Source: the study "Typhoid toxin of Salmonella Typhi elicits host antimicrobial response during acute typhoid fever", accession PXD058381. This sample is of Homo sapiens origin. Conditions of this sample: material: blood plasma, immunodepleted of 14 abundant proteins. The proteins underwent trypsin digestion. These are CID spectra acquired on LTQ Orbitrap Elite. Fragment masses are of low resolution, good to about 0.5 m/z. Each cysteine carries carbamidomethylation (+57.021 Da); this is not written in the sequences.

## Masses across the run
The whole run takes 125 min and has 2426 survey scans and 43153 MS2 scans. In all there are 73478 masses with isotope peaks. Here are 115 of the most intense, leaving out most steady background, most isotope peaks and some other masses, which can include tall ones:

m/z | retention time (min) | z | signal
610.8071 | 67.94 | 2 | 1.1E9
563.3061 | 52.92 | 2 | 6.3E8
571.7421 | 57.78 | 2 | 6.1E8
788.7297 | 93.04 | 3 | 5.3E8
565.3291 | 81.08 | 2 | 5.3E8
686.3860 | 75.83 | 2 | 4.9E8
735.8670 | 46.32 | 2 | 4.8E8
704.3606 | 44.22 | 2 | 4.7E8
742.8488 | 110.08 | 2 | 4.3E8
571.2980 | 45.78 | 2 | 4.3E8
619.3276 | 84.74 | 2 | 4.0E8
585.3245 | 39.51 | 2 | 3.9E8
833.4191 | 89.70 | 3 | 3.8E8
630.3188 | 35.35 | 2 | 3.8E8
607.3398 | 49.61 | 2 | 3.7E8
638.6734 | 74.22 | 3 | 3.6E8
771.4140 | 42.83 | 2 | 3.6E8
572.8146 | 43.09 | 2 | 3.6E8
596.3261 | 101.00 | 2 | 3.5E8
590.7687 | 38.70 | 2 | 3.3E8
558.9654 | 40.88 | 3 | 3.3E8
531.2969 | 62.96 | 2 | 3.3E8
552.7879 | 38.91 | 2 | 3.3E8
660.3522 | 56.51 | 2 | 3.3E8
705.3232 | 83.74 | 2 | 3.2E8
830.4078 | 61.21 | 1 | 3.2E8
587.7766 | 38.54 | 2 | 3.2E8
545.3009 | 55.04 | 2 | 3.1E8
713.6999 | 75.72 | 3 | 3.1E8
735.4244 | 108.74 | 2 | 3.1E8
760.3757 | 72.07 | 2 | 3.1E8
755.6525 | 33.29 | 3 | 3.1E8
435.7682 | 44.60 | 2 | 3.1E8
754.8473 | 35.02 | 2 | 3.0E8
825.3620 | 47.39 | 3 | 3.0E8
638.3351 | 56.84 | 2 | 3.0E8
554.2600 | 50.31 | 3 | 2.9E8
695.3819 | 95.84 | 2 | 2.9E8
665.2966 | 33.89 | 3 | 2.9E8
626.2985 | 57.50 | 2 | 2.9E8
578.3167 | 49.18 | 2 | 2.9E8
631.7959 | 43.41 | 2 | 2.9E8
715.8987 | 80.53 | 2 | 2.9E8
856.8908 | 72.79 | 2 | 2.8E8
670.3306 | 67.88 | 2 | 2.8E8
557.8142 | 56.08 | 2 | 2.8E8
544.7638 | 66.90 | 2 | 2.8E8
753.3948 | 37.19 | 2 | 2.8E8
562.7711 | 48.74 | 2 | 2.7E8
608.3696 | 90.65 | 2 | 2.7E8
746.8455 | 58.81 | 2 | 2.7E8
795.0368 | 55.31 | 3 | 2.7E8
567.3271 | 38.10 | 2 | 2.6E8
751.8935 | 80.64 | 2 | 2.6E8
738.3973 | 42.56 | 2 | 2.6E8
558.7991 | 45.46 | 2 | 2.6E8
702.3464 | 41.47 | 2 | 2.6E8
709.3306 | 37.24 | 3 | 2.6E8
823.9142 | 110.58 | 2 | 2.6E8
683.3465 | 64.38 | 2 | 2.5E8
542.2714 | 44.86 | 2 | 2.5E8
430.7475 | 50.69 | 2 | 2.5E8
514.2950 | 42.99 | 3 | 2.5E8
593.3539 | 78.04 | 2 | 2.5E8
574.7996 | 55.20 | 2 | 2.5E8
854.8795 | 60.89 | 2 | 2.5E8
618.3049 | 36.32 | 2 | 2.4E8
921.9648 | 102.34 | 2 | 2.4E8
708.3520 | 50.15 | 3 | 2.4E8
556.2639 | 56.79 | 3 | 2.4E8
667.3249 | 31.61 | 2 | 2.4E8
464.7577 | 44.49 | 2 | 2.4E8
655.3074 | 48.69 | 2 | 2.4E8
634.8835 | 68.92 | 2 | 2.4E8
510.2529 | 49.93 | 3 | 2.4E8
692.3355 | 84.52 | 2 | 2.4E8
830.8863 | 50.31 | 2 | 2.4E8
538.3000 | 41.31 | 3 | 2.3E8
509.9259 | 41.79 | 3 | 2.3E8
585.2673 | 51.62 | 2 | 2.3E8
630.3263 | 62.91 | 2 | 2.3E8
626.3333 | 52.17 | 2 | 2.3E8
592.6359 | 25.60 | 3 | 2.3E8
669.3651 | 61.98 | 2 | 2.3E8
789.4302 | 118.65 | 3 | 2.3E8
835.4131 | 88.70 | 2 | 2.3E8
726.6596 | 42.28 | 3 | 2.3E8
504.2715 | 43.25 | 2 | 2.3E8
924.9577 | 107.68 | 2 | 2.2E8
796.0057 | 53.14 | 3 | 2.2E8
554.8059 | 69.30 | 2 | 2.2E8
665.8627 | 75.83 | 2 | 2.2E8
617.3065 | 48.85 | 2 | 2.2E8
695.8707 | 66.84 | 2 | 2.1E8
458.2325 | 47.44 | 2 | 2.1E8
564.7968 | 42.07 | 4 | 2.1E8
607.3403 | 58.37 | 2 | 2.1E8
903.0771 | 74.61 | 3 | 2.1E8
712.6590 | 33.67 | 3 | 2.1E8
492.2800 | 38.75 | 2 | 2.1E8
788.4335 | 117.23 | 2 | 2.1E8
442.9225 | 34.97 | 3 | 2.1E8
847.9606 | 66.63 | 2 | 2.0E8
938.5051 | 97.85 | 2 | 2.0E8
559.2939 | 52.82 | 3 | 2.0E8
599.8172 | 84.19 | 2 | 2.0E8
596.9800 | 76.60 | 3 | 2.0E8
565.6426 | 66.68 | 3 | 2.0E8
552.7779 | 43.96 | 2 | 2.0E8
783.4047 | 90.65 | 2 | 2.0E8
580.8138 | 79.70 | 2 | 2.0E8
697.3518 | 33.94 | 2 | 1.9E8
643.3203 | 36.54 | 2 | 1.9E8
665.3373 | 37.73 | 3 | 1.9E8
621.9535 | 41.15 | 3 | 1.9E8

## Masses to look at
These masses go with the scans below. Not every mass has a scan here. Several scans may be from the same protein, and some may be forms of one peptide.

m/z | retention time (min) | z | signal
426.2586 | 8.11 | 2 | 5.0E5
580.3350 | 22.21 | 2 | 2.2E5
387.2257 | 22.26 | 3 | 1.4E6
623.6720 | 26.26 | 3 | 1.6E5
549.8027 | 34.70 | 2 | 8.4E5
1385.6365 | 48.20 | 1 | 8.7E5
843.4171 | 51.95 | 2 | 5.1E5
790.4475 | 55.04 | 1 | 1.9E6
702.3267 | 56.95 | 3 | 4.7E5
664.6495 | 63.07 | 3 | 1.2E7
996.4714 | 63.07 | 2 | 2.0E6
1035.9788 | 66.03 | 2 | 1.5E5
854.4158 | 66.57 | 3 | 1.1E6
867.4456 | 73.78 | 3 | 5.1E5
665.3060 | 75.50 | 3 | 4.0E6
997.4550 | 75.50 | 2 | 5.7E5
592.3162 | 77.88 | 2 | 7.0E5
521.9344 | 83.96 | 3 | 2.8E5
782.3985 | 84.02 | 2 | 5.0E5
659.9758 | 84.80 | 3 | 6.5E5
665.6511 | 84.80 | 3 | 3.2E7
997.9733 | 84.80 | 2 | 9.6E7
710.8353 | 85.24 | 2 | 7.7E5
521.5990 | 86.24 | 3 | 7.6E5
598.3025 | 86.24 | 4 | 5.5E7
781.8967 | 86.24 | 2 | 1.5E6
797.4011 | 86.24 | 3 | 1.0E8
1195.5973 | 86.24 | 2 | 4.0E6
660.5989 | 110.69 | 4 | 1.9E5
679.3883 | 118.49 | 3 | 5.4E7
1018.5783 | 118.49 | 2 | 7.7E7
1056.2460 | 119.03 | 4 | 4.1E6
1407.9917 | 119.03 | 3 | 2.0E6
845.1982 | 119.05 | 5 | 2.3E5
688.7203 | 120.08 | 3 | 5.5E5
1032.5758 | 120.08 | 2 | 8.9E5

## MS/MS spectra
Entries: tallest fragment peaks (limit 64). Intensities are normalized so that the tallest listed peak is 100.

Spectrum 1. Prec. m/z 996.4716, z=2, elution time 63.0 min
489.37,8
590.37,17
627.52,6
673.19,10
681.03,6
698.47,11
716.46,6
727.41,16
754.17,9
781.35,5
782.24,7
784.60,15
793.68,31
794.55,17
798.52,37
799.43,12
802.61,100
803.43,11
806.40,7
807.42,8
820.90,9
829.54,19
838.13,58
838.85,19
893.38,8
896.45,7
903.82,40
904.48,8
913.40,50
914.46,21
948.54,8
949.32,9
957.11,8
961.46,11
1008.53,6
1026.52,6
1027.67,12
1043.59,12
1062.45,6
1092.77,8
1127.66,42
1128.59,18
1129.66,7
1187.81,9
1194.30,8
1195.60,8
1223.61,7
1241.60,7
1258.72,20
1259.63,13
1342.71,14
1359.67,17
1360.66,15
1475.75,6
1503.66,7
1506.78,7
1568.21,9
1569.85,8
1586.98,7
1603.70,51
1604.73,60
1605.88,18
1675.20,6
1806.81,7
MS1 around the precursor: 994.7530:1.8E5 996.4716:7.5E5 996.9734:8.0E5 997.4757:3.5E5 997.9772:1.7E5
Annotation: [(489.37, "y5+"), (590.37, "y6+"), (716.46, "b7-H2O+"), (727.41, "y7+"), (754.17, "y14++"), (781.35, "y8-NH3+"), (793.68, "y15-H2O++"), (798.52, "y8+"), (799.43, "y8+ isotope"), (802.61, "y15++"), (838.13, "y16++ or b16++"), (896.45, "y9-NH3+"), (903.82, "y17++"), (913.40, "y9+"), (914.46, "y9+ isotope"), (948.54, "b9-H2O+"), (1008.53, "y10-H2O+"), (1026.52, "y10+"), (1127.66, "y11+"), (1128.59, "y11+ isotope"), (1241.60, "y12-NH3+"), (1258.72, "y12+"), (1259.63, "y12+ isotope"), (1342.71, "y13-NH3+"), (1359.67, "y13+"), (1360.66, "y13+ isotope"), (1475.75, "a14+"), (1503.66, "b14+"), (1506.78, "y14+"), (1586.98, "y15-NH3+"), (1603.70, "y15+"), (1604.73, "y15+ isotope")]
Possible identities:
1. SVMAPFTMTIDAHTNGNGK (confidence 0.99)

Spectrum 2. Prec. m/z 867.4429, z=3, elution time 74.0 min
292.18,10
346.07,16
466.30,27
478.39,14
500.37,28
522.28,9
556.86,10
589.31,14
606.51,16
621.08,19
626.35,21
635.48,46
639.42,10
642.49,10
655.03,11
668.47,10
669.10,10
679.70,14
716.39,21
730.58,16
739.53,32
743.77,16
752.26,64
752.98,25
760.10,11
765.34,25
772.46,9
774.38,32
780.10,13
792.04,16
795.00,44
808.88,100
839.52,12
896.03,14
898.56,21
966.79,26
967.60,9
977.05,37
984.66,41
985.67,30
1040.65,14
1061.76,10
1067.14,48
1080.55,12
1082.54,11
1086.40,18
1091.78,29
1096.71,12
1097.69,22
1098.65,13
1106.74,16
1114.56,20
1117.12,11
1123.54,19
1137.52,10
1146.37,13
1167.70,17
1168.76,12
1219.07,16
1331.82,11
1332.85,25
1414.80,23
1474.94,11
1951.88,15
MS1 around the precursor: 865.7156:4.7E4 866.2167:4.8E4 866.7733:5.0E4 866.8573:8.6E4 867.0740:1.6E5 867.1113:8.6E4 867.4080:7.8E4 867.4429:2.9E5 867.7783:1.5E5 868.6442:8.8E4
Annotation: [(292.18, "b3+"), (478.39, "b12+++"), (635.48, "b11++"), (668.47, "y6+"), (739.53, "y7+"), (752.26, "b13++"), (808.88, "b14++"), (896.03, "b16++"), (984.66, "y10+"), (985.67, "y10+ isotope"), (1067.14, "b20++"), (1097.69, "y11+"), (1098.65, "y11+ isotope"), (1146.37, "b22++ or y21-H2O++"), (1331.82, "y13+"), (1414.80, "b12-H2O+")]
Possible identities:
1. GAYQN(+0.98)NEIKHIYAISSAALSASYK (confidence 0.15)
2. GAYQNN(+0.98)EIKHIYAISSAALSASYK (confidence 0.15)
3. GAYQ(+0.98)NNEIKHIYAISSAALSASYK (confidence 0.05)
These differ only in where the modification sits.

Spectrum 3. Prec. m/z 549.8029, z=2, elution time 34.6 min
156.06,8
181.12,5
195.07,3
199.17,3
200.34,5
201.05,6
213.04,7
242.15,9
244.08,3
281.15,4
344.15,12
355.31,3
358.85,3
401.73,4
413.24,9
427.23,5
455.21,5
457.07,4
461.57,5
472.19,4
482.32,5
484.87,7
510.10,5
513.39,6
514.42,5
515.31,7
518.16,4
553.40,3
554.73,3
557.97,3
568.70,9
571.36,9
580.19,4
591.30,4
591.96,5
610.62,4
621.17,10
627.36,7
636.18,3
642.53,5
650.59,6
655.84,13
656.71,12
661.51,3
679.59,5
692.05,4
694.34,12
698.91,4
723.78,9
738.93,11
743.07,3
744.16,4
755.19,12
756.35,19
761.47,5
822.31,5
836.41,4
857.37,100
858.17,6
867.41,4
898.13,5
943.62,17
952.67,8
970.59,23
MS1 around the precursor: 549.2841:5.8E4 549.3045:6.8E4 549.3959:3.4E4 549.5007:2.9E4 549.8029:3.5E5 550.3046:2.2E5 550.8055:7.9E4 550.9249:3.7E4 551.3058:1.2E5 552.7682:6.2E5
Annotation: [(156.06, "y1+"), (195.07, "y2-H2O+"), (213.04, "y2+"), (242.15, "b2+"), (344.15, "y3+"), (455.21, "b4-NH3+"), (472.19, "b4+"), (553.40, "b5-H2O+"), (571.36, "b5+"), (627.36, "y6+"), (756.35, "y7+"), (857.37, "y8+"), (858.17, "y8+ isotope"), (943.62, "b9+"), (970.59, "y9+")]
Possible identities:
1. KITEVALMGH (confidence 0.99)

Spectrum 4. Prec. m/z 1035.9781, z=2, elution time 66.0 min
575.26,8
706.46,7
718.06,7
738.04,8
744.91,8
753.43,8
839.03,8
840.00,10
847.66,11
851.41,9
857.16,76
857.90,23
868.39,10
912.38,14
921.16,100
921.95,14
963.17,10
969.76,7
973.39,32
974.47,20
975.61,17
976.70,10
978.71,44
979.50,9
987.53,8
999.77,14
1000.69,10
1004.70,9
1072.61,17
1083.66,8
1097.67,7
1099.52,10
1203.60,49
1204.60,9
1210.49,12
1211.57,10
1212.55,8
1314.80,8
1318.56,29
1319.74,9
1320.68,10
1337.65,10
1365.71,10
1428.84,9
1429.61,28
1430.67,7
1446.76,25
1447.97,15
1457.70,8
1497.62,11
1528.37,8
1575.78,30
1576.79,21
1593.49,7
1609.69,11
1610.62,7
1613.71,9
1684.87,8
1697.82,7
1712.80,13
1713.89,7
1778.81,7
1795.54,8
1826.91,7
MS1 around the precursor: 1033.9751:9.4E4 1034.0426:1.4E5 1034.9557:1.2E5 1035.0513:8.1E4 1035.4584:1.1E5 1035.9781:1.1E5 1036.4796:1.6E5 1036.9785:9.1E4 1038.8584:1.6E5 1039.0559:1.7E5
Annotation: [(575.26, "y5+"), (706.46, "y6+"), (753.43, "b6+"), (851.41, "b7-NH3+"), (857.16, "y15++"), (868.39, "b7+"), (921.16, "y16++"), (963.17, "b17++"), (973.39, "y9+"), (974.47, "y9+ isotope"), (978.71, "y17++"), (1072.61, "y10+"), (1203.60, "y11+"), (1204.60, "y11+ isotope"), (1318.56, "y12+"), (1319.74, "y12+ isotope"), (1365.71, "b12+"), (1429.61, "y13-NH3+"), (1430.67, "y13-NH3+ isotope"), (1446.76, "y13+"), (1575.78, "y14+"), (1576.79, "y14+ isotope"), (1609.69, "b14+"), (1610.62, "b14+ isotope"), (1712.80, "y15+"), (1713.89, "y15+ isotope"), (1778.81, "b16-NH3+")]
Possible identities:
1. DDKHEQDMVN(-17.03)GIMLSVEK (confidence 0.60)

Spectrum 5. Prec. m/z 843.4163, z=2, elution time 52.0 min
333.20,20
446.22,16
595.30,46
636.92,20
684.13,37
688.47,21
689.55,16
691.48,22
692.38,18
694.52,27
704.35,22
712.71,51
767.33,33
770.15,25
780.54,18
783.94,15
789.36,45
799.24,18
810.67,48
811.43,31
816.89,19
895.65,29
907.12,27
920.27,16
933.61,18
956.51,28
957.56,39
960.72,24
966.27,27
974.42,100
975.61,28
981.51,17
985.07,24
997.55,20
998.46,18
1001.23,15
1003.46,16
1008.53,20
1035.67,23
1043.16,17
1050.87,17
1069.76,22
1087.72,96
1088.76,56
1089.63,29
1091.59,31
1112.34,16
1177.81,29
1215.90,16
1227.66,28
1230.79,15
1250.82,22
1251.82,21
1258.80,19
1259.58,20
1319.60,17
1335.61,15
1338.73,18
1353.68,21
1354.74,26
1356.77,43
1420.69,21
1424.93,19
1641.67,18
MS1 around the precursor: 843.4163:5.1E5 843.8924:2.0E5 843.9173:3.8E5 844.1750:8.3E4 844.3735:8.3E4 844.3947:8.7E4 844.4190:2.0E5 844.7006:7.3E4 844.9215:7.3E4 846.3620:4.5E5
Annotation: [(333.20, "y3+"), (446.22, "y4+"), (688.47, "y6+"), (694.52, "b6-H2O+"), (712.71, "y13++ or b6+"), (770.15, "y14++"), (789.36, "y7+"), (956.51, "y9-H2O+"), (974.42, "y9+"), (975.61, "y9+ isotope"), (981.51, "b9-NH3+"), (1087.72, "y10+"), (1088.76, "y10+ isotope"), (1112.34, "b10+"), (1250.82, "y11+"), (1251.82, "y11+ isotope"), (1335.61, "b12-H2O+"), (1353.68, "b12+"), (1424.93, "y13+")]
Possible identities:
1. FNSSYLQGTNQITGR (confidence 0.99)

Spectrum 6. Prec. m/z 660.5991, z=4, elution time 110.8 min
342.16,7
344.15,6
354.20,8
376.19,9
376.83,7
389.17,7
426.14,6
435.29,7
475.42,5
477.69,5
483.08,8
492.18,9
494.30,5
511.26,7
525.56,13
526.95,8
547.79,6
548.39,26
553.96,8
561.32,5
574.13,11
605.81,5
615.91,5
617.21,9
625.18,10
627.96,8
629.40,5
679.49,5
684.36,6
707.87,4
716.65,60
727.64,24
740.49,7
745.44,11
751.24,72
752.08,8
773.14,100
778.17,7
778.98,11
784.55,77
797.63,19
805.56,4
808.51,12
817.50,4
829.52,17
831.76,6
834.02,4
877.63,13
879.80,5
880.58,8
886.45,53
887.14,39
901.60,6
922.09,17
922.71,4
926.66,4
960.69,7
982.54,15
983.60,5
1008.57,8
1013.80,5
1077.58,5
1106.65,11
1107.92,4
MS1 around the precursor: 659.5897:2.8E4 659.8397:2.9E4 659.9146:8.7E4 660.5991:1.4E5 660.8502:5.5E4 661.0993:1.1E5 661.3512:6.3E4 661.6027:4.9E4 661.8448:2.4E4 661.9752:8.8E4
Annotation: [(389.17, "b3+"), (492.18, "b9++"), (548.39, "b10++"), (684.36, "b6+"), (716.65, "y12++"), (727.64, "y19+++"), (751.24, "y20+++"), (773.14, "y13++"), (784.55, "y21+++"), (797.63, "b7+"), (829.52, "y14++"), (877.63, "y15-H2O++"), (886.45, "y15++"), (922.09, "y16++"), (982.54, "b9+"), (983.60, "b9+ isotope"), (1077.58, "b10-H2O+")]
Possible identities:
1. (+27.99)-NFVASHIANILNSEELDIQDLKK (confidence 0.75)

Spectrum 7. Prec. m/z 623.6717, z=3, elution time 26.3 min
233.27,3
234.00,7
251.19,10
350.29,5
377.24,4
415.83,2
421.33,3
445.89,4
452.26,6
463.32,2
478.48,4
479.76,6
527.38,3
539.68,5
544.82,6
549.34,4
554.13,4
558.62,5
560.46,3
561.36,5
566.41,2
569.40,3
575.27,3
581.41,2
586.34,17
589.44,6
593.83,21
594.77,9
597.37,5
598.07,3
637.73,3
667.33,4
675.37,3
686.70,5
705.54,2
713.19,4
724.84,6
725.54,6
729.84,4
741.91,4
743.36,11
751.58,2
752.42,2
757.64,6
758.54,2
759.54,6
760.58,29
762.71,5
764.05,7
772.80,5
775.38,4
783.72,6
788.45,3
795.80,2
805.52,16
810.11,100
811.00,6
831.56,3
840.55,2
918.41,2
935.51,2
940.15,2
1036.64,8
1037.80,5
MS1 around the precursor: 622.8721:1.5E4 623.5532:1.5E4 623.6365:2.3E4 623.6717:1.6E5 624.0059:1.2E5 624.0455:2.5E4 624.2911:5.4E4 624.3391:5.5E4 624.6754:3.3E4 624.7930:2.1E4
Annotation: [(251.19, "b2+"), (350.29, "b3+"), (421.33, "b4+"), (586.34, "y16+++"), (705.54, "b7+"), (760.58, "y14++"), (805.52, "b15++"), (810.11, "y15++"), (1036.64, "y9+"), (1037.80, "y9+ isotope")]
Possible identities:
1. LHVAGNLKGAYQNNEIK (confidence 0.99)

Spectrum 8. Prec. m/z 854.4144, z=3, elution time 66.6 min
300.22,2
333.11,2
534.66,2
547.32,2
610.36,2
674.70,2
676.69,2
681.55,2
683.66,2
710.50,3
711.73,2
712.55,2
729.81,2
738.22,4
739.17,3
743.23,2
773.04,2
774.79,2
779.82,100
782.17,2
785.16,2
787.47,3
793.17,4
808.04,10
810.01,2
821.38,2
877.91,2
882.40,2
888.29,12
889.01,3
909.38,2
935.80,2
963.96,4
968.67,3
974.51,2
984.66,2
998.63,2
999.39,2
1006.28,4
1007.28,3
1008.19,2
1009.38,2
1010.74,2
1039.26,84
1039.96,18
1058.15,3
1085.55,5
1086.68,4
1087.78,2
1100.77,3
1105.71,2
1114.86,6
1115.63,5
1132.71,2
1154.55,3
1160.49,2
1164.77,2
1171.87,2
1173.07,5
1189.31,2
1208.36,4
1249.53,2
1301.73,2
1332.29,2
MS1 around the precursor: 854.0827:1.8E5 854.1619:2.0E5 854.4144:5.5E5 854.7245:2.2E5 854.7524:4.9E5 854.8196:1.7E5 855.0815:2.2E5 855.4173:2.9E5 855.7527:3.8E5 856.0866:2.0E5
Annotation: [(333.11, "y3+"), (710.50, "y6+"), (1085.55, "y9+"), (1208.36, "b22++")]
Possible identities:
1. GM(+15.99)TRPLSTLISSSQ(+0.98)SCQYTLDAK (confidence 0.60)
2. GM(+15.99)TRPLSTLISSSQSCQ(+0.98)YTLDAK (confidence 0.05)
These differ only in where the modification sits.

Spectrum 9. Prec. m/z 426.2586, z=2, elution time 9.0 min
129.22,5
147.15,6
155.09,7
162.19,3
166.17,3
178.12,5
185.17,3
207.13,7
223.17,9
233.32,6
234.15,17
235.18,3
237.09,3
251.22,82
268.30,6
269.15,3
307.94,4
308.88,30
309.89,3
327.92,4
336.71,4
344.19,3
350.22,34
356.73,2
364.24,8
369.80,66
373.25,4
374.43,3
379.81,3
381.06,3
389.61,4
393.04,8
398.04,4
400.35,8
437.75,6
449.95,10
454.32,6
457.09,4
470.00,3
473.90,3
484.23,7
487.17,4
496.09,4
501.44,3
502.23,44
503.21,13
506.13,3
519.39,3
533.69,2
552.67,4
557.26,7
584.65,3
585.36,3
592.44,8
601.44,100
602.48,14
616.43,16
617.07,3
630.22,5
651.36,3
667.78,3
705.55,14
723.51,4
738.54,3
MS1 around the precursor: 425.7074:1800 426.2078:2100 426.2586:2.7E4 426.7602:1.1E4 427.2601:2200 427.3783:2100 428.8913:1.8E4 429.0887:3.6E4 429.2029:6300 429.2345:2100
Compared with scan 7, the neutral mass is about 1017.49 Da lighter. The peaks in common include scan 7's b2+, b3+ and b7+.
Annotation: [(147.15, "y1+"), (223.17, "a2+"), (233.32, "b2-H2O+"), (234.15, "b2-NH3+"), (251.22, "b2+"), (350.22, "b3+"), (369.80, "y7++"), (502.23, "y5+"), (503.21, "y5+ isotope"), (592.44, "b6+"), (601.44, "y6+"), (602.48, "y6+ isotope"), (705.55, "b7+"), (738.54, "y7+")]
Possible identities:
1. LHVAGNLK (confidence 0.99)

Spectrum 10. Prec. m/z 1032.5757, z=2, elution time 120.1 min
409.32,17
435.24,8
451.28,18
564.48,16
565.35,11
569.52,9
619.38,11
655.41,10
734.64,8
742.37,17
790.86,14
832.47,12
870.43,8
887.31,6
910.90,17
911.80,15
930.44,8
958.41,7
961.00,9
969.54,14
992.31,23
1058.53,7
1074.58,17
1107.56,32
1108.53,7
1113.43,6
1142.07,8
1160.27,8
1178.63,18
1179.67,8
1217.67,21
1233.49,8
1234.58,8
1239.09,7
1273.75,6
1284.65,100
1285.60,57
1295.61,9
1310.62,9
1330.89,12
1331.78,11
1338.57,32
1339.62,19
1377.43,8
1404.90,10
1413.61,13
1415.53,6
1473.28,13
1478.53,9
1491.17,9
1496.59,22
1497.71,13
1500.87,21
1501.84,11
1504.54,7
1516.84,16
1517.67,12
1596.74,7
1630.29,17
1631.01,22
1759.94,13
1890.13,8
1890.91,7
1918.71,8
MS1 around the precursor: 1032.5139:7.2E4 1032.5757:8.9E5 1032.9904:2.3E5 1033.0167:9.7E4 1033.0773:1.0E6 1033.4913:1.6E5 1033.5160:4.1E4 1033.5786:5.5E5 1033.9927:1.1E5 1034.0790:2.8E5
Annotation: [(435.24, "y3+"), (451.28, "b4+"), (564.48, "b5+"), (619.38, "y5+"), (969.54, "y17++"), (1074.58, "y9+"), (1217.67, "b11+"), (1284.65, "y11+"), (1285.60, "y11+ isotope"), (1330.89, "b12+"), (1331.78, "b12+ isotope"), (1413.61, "y12+"), (1500.87, "y13+"), (1501.84, "y13+ isotope"), (1516.84, "b14+"), (1517.67, "b14+ isotope"), (1596.74, "y14-NH3+"), (1890.13, "b17+")]
Possible identities:
1. (+27.99)-VPLLLSEPINIIDALEMR (confidence 0.90)

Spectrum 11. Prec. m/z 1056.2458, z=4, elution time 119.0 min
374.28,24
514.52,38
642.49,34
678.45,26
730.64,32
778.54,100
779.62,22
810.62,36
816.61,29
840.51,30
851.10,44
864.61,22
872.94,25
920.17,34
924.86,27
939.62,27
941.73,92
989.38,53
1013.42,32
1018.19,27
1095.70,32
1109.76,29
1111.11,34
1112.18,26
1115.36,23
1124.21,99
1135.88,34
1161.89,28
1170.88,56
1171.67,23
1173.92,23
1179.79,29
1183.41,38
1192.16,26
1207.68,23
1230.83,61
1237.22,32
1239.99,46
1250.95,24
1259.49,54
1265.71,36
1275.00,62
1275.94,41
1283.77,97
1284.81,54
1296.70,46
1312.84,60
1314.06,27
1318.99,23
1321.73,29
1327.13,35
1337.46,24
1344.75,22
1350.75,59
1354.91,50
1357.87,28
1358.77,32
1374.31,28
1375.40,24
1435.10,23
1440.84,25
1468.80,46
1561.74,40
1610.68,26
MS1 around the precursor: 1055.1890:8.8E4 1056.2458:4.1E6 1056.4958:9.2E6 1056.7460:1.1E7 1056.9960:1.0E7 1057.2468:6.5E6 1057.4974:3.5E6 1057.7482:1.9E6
Annotation: [(514.52, "y4+"), (778.54, "y6+"), (779.62, "y6+ isotope"), (816.61, "b15++"), (941.73, "y7+"), (1109.76, "y18++"), (1170.88, "b11+"), (1173.92, "y19++"), (1239.99, "y20++"), (1283.77, "b12+"), (1284.81, "b12+ isotope"), (1354.91, "b13+"), (1357.87, "y11+"), (1435.10, "y23++"), (1440.84, "y12-H2O+ or a14+"), (1468.80, "b14+")]
Possible identities:
1. TNPTGTQELLDIANYLMEQIQDDCTGDEDYTYLILR (confidence 0.90)

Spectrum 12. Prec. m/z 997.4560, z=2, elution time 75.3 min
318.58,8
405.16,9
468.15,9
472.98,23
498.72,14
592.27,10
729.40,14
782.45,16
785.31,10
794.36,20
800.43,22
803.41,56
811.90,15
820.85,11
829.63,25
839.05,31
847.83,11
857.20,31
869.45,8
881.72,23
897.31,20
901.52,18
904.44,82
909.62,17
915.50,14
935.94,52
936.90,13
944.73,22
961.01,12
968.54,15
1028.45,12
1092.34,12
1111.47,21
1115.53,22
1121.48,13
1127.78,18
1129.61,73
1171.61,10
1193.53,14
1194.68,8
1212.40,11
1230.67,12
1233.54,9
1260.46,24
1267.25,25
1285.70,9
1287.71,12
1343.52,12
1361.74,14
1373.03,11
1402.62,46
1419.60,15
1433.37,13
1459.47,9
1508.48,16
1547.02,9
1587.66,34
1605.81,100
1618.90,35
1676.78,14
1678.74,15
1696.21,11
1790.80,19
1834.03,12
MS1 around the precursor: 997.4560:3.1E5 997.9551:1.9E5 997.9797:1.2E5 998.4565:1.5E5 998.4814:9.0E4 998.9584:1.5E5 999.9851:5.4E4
Annotation: [(592.27, "y6+"), (729.40, "y7+"), (782.45, "y8-H2O+"), (800.43, "y8+"), (803.41, "y15++"), (839.05, "y16++"), (904.44, "y17++"), (915.50, "y9+"), (1028.45, "y10+"), (1129.61, "y11+"), (1361.74, "y13+"), (1402.62, "b13+"), (1605.81, "y15+"), (1618.90, "b15+"), (1676.78, "y16+"), (1790.80, "b17+")]
Possible identities:
1. SVMAPFTMTIDAHTN(+0.98)GN(+0.98)GK (confidence 0.95)

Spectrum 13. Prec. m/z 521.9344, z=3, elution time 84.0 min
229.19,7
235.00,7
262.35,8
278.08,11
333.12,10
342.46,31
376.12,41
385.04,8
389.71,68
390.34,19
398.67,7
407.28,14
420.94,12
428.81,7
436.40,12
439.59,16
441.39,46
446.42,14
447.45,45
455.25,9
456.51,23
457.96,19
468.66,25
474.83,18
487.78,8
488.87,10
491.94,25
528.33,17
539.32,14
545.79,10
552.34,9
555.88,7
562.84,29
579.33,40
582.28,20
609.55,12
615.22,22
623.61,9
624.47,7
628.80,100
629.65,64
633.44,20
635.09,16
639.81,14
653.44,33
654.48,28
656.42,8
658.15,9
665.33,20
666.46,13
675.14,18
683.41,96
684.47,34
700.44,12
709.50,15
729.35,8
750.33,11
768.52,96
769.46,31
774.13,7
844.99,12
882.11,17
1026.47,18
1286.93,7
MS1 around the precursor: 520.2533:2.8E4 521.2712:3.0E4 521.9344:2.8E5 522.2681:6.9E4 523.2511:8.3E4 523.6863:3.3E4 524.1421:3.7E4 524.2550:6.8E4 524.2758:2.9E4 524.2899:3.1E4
Annotation: [(278.08, "y2+"), (342.46, "b6++"), (385.04, "y6++"), (389.71, "b7-H2O++"), (398.67, "b7++"), (407.28, "y3+"), (441.39, "y7++"), (447.45, "b8-H2O++"), (456.51, "b8++"), (491.94, "y8++"), (579.33, "b10++"), (582.28, "b5+"), (635.09, "b11-H2O++"), (653.44, "y5+"), (683.41, "b6+"), (684.47, "b6+ isotope"), (700.44, "b12-H2O++"), (709.50, "b12++"), (768.52, "y6+"), (769.46, "y6+ isotope"), (1286.93, "b11+")]
Possible identities:
1. HIPSFTIDFVEMK (confidence 0.99)

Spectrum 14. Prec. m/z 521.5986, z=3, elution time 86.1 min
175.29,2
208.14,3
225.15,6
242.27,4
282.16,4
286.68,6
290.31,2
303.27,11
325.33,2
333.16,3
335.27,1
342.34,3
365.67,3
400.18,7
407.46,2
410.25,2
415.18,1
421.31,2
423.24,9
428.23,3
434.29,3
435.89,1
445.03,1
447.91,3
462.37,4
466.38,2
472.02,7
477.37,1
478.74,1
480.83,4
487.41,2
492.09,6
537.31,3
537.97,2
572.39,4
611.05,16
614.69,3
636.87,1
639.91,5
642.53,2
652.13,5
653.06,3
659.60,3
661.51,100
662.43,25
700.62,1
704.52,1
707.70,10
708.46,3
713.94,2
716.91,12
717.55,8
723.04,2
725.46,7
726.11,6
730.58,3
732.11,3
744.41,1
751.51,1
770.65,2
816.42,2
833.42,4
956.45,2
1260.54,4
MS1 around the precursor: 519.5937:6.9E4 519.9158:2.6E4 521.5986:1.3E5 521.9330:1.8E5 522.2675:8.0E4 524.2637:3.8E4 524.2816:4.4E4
Annotation: [(175.29, "y1+"), (225.15, "b2-NH3+"), (242.27, "b2+"), (286.68, "y5++"), (303.27, "y2+"), (325.33, "b3-H2O+"), (365.67, "y7++"), (400.18, "y3-H2O+"), (423.24, "y8++"), (462.37, "a4+"), (480.83, "y9++"), (487.41, "b9-H2O++"), (537.31, "y10++"), (572.39, "y5+"), (611.05, "y11++"), (661.51, "y12++"), (725.46, "y13++"), (730.58, "y7+"), (833.42, "b7+"), (1260.54, "b12+")]
Possible identities:
1. LQTFLDDASPGDKR (confidence 0.99)

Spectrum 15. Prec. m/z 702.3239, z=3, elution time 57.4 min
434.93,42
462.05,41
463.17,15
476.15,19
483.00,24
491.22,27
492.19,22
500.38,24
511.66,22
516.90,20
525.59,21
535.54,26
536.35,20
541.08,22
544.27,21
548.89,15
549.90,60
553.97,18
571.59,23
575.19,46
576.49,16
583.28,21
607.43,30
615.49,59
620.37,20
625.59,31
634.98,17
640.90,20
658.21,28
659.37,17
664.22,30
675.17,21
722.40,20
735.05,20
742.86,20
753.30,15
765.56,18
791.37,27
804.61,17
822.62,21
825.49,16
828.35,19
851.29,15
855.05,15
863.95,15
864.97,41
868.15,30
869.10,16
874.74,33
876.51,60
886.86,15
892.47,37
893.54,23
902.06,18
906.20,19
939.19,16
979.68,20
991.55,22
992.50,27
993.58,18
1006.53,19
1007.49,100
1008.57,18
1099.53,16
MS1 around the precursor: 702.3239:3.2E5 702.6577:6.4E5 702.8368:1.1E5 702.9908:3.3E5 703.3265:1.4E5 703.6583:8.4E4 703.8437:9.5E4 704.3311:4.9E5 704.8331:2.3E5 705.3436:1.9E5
Annotation: [(434.93, "b7++"), (462.05, "y4+"), (463.17, "y4+ isotope"), (500.38, "b8++"), (549.90, "b9++"), (553.97, "y10++"), (575.19, "y5+"), (607.43, "b10++"), (625.59, "y16+++"), (722.40, "y6+"), (753.30, "b6+"), (822.62, "b14++"), (851.29, "b7-NH3+"), (868.15, "b7+"), (869.10, "b7+ isotope"), (892.47, "y8+"), (893.54, "y8+ isotope"), (1007.49, "y9+"), (1008.57, "y9+ isotope")]
Possible identities:
1. DDKHEQDMVN(+0.98)GIM(+15.99)LSVEK (confidence 0.50)

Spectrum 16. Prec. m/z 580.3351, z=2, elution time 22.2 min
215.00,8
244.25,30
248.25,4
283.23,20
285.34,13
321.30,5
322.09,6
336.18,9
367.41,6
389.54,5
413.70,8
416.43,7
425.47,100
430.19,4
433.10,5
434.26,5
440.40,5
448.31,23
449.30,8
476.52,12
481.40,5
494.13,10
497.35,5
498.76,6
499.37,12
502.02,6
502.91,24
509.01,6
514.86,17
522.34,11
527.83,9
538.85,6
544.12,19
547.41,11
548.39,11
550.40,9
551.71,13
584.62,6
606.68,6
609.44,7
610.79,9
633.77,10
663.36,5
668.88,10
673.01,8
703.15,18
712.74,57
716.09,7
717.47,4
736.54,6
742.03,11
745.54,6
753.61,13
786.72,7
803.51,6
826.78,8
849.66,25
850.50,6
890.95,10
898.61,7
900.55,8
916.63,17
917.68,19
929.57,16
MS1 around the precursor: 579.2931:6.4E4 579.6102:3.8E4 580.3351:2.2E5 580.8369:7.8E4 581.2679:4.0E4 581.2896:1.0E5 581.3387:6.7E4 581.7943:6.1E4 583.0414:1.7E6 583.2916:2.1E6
Annotation: [(244.25, "y2+"), (283.23, "a2+"), (425.47, "y7++"), (448.31, "b3+"), (449.30, "b3+ isotope"), (584.62, "y5+"), (712.74, "y6+"), (803.51, "b6+"), (849.66, "y7+"), (850.50, "y7+ isotope"), (898.61, "b7-H2O+"), (916.63, "b7+")]
Possible identities:
1. YFHKLNIPK (confidence 0.98)

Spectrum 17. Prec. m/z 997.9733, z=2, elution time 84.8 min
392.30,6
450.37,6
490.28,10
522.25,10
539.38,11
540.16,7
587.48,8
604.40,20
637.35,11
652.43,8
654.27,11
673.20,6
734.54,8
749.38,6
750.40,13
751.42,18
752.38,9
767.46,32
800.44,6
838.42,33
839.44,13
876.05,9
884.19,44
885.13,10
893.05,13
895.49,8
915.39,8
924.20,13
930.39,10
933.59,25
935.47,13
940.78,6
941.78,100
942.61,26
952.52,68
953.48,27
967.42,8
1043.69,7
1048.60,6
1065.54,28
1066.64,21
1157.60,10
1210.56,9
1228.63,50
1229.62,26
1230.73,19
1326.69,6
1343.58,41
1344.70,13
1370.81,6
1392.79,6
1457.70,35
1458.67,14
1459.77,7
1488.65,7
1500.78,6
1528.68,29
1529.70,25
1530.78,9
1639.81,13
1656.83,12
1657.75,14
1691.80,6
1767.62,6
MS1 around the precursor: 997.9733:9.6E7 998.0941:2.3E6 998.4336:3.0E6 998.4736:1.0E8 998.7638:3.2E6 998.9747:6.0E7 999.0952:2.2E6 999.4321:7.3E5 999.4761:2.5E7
Annotation: [(450.37, "b4-NH3+"), (490.28, "y3+"), (604.40, "y4+"), (652.43, "b6+"), (749.38, "b7-H2O+"), (750.40, "b7-NH3+"), (751.42, "y5+"), (752.38, "y5+ isotope"), (767.46, "b7+"), (838.42, "y6+"), (839.44, "y6+ isotope"), (884.19, "y14-H2O++"), (893.05, "y14++"), (930.39, "b8+"), (935.47, "y7-NH3+"), (941.78, "y15++"), (952.52, "y7+"), (953.48, "y7+ isotope"), (1043.69, "b9+"), (1048.60, "y8-NH3+"), (1065.54, "y8+"), (1066.64, "y8+ isotope"), (1157.60, "b10+"), (1210.56, "y9-H2O+"), (1228.63, "y9+"), (1229.62, "y9+ isotope"), (1326.69, "y10-NH3+"), (1343.58, "y10+"), (1344.70, "y10+ isotope"), (1457.70, "y11+"), (1458.67, "y11+ isotope"), (1488.65, "b13-NH3+"), (1528.68, "y12+"), (1529.70, "y12+ isotope"), (1639.81, "y13-NH3+"), (1656.83, "y13+"), (1657.75, "y13+ isotope"), (1691.80, "b14+")]
Possible identities:
1. LPQQANDYLNSFNWER (confidence 0.99)

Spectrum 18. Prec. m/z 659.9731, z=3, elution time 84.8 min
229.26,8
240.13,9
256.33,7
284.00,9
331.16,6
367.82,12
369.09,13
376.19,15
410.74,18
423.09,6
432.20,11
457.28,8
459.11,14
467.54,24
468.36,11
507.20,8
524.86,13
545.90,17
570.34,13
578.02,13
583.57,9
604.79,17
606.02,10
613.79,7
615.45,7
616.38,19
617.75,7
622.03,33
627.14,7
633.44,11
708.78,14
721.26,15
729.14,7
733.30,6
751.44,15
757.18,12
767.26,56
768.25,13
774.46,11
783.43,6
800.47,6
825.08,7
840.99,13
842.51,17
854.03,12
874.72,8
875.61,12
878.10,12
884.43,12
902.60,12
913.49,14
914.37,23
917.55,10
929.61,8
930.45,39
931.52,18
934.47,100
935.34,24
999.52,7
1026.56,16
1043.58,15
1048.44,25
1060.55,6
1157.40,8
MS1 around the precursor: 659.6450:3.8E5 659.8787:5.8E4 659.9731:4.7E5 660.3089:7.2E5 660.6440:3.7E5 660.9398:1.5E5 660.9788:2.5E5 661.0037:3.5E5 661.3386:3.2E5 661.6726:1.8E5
Annotation: [(376.19, "y5++"), (524.86, "y8++"), (721.26, "y11++"), (733.30, "y5-H2O+"), (751.44, "y5+"), (767.26, "b7+"), (768.25, "b7+ isotope"), (884.43, "y14++"), (902.60, "b15++"), (930.45, "b8+"), (931.52, "b8+ isotope"), (1043.58, "b9+"), (1048.44, "y8+")]
Possible identities:
1. LPQQANDYLN(-17.03)SFNWER (confidence 0.35)

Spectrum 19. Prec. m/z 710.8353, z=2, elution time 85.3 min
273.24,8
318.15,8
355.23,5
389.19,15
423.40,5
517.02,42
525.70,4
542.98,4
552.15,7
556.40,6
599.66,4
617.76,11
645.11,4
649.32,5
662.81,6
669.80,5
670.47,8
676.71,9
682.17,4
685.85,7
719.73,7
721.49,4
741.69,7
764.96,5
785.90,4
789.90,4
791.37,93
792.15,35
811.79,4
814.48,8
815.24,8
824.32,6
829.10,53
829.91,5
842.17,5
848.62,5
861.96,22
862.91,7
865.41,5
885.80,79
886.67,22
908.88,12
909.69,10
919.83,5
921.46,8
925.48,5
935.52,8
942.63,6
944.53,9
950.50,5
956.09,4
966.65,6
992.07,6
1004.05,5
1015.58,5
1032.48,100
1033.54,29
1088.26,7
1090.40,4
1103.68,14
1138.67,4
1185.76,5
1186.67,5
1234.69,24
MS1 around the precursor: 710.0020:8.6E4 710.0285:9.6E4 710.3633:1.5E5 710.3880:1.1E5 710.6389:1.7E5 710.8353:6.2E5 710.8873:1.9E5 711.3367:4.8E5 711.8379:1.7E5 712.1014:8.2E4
Relative to scan 1, the neutral mass is about 571.27 Da lighter. Shifted by that mass, divided by the ion's charge: scan 1's y11+ to 556.40 (y5+ here), y14+ to 935.52 (y8+ here), y15+ to 1032.48 (y9+ here), y15++ to 517.02 (y9++ here), y17++ to 617.76 (y11++ here).
Annotation: [(318.15, "b3+"), (389.19, "b4+"), (517.02, "y9++"), (556.40, "y5+"), (617.76, "y11++"), (865.41, "b8+"), (935.52, "y8+"), (1032.48, "y9+"), (1033.54, "y9+ isotope"), (1103.68, "y10+"), (1234.69, "y11+")]
Possible identities:
1. SVMAPFTMTIDAH (confidence 0.99)

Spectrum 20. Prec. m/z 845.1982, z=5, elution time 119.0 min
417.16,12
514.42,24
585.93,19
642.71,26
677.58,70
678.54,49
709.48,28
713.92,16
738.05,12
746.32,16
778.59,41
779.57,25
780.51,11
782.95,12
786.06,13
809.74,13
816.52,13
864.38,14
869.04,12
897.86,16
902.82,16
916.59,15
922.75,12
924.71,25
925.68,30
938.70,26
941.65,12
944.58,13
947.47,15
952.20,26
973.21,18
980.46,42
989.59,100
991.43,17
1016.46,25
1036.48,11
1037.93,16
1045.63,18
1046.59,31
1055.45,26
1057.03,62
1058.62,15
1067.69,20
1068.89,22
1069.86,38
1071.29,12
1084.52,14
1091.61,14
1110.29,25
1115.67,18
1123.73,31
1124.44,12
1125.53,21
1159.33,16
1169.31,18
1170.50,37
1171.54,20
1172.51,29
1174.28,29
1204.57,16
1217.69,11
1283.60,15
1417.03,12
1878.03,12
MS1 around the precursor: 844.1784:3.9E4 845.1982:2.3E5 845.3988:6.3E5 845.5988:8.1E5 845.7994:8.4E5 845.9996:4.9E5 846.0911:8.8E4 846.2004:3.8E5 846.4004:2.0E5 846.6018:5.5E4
The same neutral mass as scan 11, at another charge and at about the same time. The peaks in common include that scan's b11+, y4+, y6+, y7+ and y19++.
Annotation: [(514.42, "y4+"), (677.58, "y5+"), (778.59, "y6+"), (779.57, "y6+ isotope"), (938.70, "b17++"), (941.65, "y7+"), (1045.63, "y17++"), (1055.45, "b10+"), (1123.73, "b20++"), (1170.50, "b11+"), (1171.54, "b11+ isotope"), (1174.28, "y19++"), (1283.60, "b12+ or y10-NH3+")]
Possible identities:
1. TNPTGTQELLDIANYLMEQIQDDCTGDEDYTYLILR (confidence 0.90)

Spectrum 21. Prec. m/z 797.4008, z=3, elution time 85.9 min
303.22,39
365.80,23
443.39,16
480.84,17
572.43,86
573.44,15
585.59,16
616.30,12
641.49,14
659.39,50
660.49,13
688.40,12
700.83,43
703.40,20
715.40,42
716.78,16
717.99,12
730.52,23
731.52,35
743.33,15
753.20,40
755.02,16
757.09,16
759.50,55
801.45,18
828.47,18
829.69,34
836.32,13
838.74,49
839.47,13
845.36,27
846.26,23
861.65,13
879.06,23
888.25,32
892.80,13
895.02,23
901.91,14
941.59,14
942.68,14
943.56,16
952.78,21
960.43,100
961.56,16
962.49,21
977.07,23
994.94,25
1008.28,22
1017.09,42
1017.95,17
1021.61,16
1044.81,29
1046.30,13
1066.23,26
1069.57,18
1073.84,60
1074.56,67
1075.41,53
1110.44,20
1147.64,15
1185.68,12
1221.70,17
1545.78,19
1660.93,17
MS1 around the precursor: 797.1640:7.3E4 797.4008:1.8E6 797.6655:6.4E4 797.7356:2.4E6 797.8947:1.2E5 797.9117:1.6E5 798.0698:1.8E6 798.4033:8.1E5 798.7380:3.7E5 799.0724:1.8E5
Against scan 14, the neutral mass is about 827.41 Da heavier. The two peak together, so the shorter may have broken off the longer in the ion source. The peaks in common include that scan's y2+, y5+, y7+, y7++ and y9++. Shifted by that mass: that scan's b2+ to 1069.57 (b9+ here), b7+ to 1660.93 (b14+ here).
Annotation: [(303.22, "y2+"), (365.80, "y7++"), (480.84, "y9++"), (572.43, "y5+"), (573.44, "y5+ isotope"), (616.30, "b5+"), (641.49, "y6-H2O+"), (659.39, "y6+"), (660.49, "y6+ isotope"), (715.40, "b6+"), (730.52, "y7+"), (759.50, "y20+++"), (828.47, "b7+"), (829.69, "y15-H2O++"), (838.74, "y15++"), (845.36, "y8+"), (879.06, "y16-H2O++"), (888.25, "y16++"), (941.59, "b8+"), (943.56, "y9-NH3+ or y17-H2O++"), (952.78, "y17++"), (960.43, "y9+"), (961.56, "y9+ isotope"), (1044.81, "b19++"), (1069.57, "b9+"), (1073.84, "y19++ or y10+"), (1545.78, "b13+"), (1660.93, "b14+")]
Possible identities:
1. DKDQEVLLQTFLDDASPGDKR (confidence 0.99)

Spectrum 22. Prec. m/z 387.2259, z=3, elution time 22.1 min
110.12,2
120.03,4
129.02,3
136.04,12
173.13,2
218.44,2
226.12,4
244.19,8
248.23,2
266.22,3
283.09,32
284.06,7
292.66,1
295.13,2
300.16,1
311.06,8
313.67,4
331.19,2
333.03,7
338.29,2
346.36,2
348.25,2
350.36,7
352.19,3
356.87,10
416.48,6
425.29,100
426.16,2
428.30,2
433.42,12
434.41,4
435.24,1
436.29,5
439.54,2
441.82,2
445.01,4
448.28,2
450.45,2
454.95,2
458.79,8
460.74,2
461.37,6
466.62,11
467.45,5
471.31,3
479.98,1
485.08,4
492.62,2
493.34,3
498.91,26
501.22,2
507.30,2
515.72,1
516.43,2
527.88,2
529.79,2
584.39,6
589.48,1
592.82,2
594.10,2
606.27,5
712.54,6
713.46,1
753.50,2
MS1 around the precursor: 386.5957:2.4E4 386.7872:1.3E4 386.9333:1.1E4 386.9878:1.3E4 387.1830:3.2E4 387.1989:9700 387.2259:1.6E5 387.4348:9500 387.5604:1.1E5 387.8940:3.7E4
Same neutral mass as scan 16, in a different charge state and at about the same time. Shared peaks include scan 16's y2+, y5+, y6+ and y7++.
Annotation: [(120.03, "Imm-F"), (136.04, "Imm-Y"), (226.12, "y2-H2O+"), (244.19, "y2+"), (283.09, "a2+"), (311.06, "b2+"), (356.87, "y6++"), (425.29, "y7++"), (458.79, "b7++"), (471.31, "y4+"), (507.30, "b8++"), (584.39, "y5+"), (712.54, "y6+"), (713.46, "y6+ isotope")]
Possible identities:
1. YFHKLNIPK (confidence 0.99)

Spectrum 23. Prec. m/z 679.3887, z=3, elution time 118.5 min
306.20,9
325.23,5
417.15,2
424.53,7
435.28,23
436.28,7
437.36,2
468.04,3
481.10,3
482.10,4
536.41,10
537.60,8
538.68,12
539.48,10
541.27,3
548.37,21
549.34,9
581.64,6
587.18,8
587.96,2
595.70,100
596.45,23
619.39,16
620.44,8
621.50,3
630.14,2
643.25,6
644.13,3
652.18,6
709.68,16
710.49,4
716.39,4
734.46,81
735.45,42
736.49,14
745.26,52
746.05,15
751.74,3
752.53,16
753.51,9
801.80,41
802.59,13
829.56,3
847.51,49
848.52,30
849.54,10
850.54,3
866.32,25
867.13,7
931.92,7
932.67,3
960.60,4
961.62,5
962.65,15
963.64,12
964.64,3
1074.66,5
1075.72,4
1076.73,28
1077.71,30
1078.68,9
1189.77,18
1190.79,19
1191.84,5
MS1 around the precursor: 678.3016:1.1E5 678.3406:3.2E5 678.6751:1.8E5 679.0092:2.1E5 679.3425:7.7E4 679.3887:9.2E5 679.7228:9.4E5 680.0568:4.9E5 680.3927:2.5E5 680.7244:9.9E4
Compared with scan 10, this peptide measures about 27.99 Da lighter. Shared peaks include scan 10's y3+, y5+ and y9+. Moved by the same mass: that scan's b5+ to 536.41, b11+ to 1189.77.
Annotation: [(306.20, "y2+"), (435.28, "y3+"), (436.28, "y3+ isotope"), (482.10, "b9++"), (536.41, "b5+"), (548.37, "y4+"), (549.34, "y4+ isotope"), (595.70, "b11++"), (619.39, "y5+"), (620.44, "y5+ isotope"), (652.18, "b12++"), (709.68, "b13++"), (716.39, "y6-H2O+"), (734.46, "y6+"), (735.45, "y6+ isotope"), (745.26, "b14++"), (752.53, "b7+"), (753.51, "b7+ isotope"), (801.80, "b15++"), (829.56, "y7-H2O+"), (847.51, "y7+"), (848.52, "y7+ isotope"), (866.32, "b16++"), (960.60, "y8+"), (962.65, "b9+"), (1074.66, "y9+"), (1076.73, "b10+"), (1189.77, "b11+")]
Possible identities:
1. VPLLLSEPINIIDALEMR (confidence 0.99)

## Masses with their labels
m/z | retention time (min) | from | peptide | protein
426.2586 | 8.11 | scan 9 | LHVAGNLK | APOB
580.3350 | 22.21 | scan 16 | YFHKLNIPK | APOB
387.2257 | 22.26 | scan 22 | YFHKLNIPK | APOB
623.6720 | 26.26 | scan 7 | LHVAGNLKGAYQNNEIK | APOB
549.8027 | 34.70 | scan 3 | KITEVALMGH | APOB
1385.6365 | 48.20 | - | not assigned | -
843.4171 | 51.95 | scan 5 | FNSSYLQGTNQITGR | APOB
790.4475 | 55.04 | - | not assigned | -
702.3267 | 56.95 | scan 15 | DDKHEQDMVN(+0.98)GIM(+15.99)LSVEK (only a guess) | APOB, if the peptide is right
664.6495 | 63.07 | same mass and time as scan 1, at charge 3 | SVMAPFTMTIDAHTNGNGK | APOB
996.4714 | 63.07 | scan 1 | SVMAPFTMTIDAHTNGNGK | APOB
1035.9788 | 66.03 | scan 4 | DDKHEQDMVN(-17.03)GIMLSVEK (uncertain) | APOB, if the peptide is right
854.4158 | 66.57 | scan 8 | GM(+15.99)TRPLSTLISSSQ(+0.98)SCQYTLDAK (uncertain) | APOB, if the peptide is right
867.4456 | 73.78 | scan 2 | GAYQN(+0.98)NEIKHIYAISSAALSASYK (only a guess) | APOB, if the peptide is right
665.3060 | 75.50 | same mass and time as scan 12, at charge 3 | SVMAPFTMTIDAHTN(+0.98)GN(+0.98)GK | APOB
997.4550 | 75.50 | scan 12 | SVMAPFTMTIDAHTN(+0.98)GN(+0.98)GK | APOB
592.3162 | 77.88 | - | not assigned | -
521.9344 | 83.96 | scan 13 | HIPSFTIDFVEMK | APOB
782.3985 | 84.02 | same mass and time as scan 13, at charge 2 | HIPSFTIDFVEMK | APOB
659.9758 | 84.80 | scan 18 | LPQQANDYLN(-17.03)SFNWER (only a guess) | APOB, if the peptide is right
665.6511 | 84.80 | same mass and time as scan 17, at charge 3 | LPQQANDYLNSFNWER | APOB
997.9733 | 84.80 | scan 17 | LPQQANDYLNSFNWER | APOB
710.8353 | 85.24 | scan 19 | SVMAPFTMTIDAH | APOB
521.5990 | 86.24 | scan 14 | LQTFLDDASPGDKR | APOB
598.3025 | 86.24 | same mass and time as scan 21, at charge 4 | DKDQEVLLQTFLDDASPGDKR | APOB
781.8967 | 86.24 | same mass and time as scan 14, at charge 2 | LQTFLDDASPGDKR | APOB
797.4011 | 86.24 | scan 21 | DKDQEVLLQTFLDDASPGDKR | APOB
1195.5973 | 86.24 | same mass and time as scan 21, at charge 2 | DKDQEVLLQTFLDDASPGDKR | APOB
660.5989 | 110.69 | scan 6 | (+27.99)-NFVASHIANILNSEELDIQDLKK (uncertain) | APOB, if the peptide is right
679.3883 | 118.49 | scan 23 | VPLLLSEPINIIDALEMR | APOB
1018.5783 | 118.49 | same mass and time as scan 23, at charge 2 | VPLLLSEPINIIDALEMR | APOB
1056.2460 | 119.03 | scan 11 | TNPTGTQELLDIANYLMEQIQDDCTGDEDYTYLILR | APOB
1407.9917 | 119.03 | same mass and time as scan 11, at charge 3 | TNPTGTQELLDIANYLMEQIQDDCTGDEDYTYLILR | APOB
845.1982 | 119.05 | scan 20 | TNPTGTQELLDIANYLMEQIQDDCTGDEDYTYLILR | APOB
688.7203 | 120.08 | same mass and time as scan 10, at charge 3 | (+27.99)-VPLLLSEPINIIDALEMR | APOB
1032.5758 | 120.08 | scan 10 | (+27.99)-VPLLLSEPINIIDALEMR | APOB

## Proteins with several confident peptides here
- Scans 1, 3, 5, 7, 9, 10, 11, 12, 13, 14, 16, 17, 19, 20, 21, 22 and 23: 13 peptides of Apolipoprotein B-100 (APOB, P04114). These scans cover residues 455-490, 538-558, 1100-1109, 1522-1536, 1821-1837, 1898-1916, 2026-2043, 2118-2133, 2657-2669 and 2889-2897 of its 4563 residues. Scans 2, 4, 6, 8, 15 and 18 may belong here too.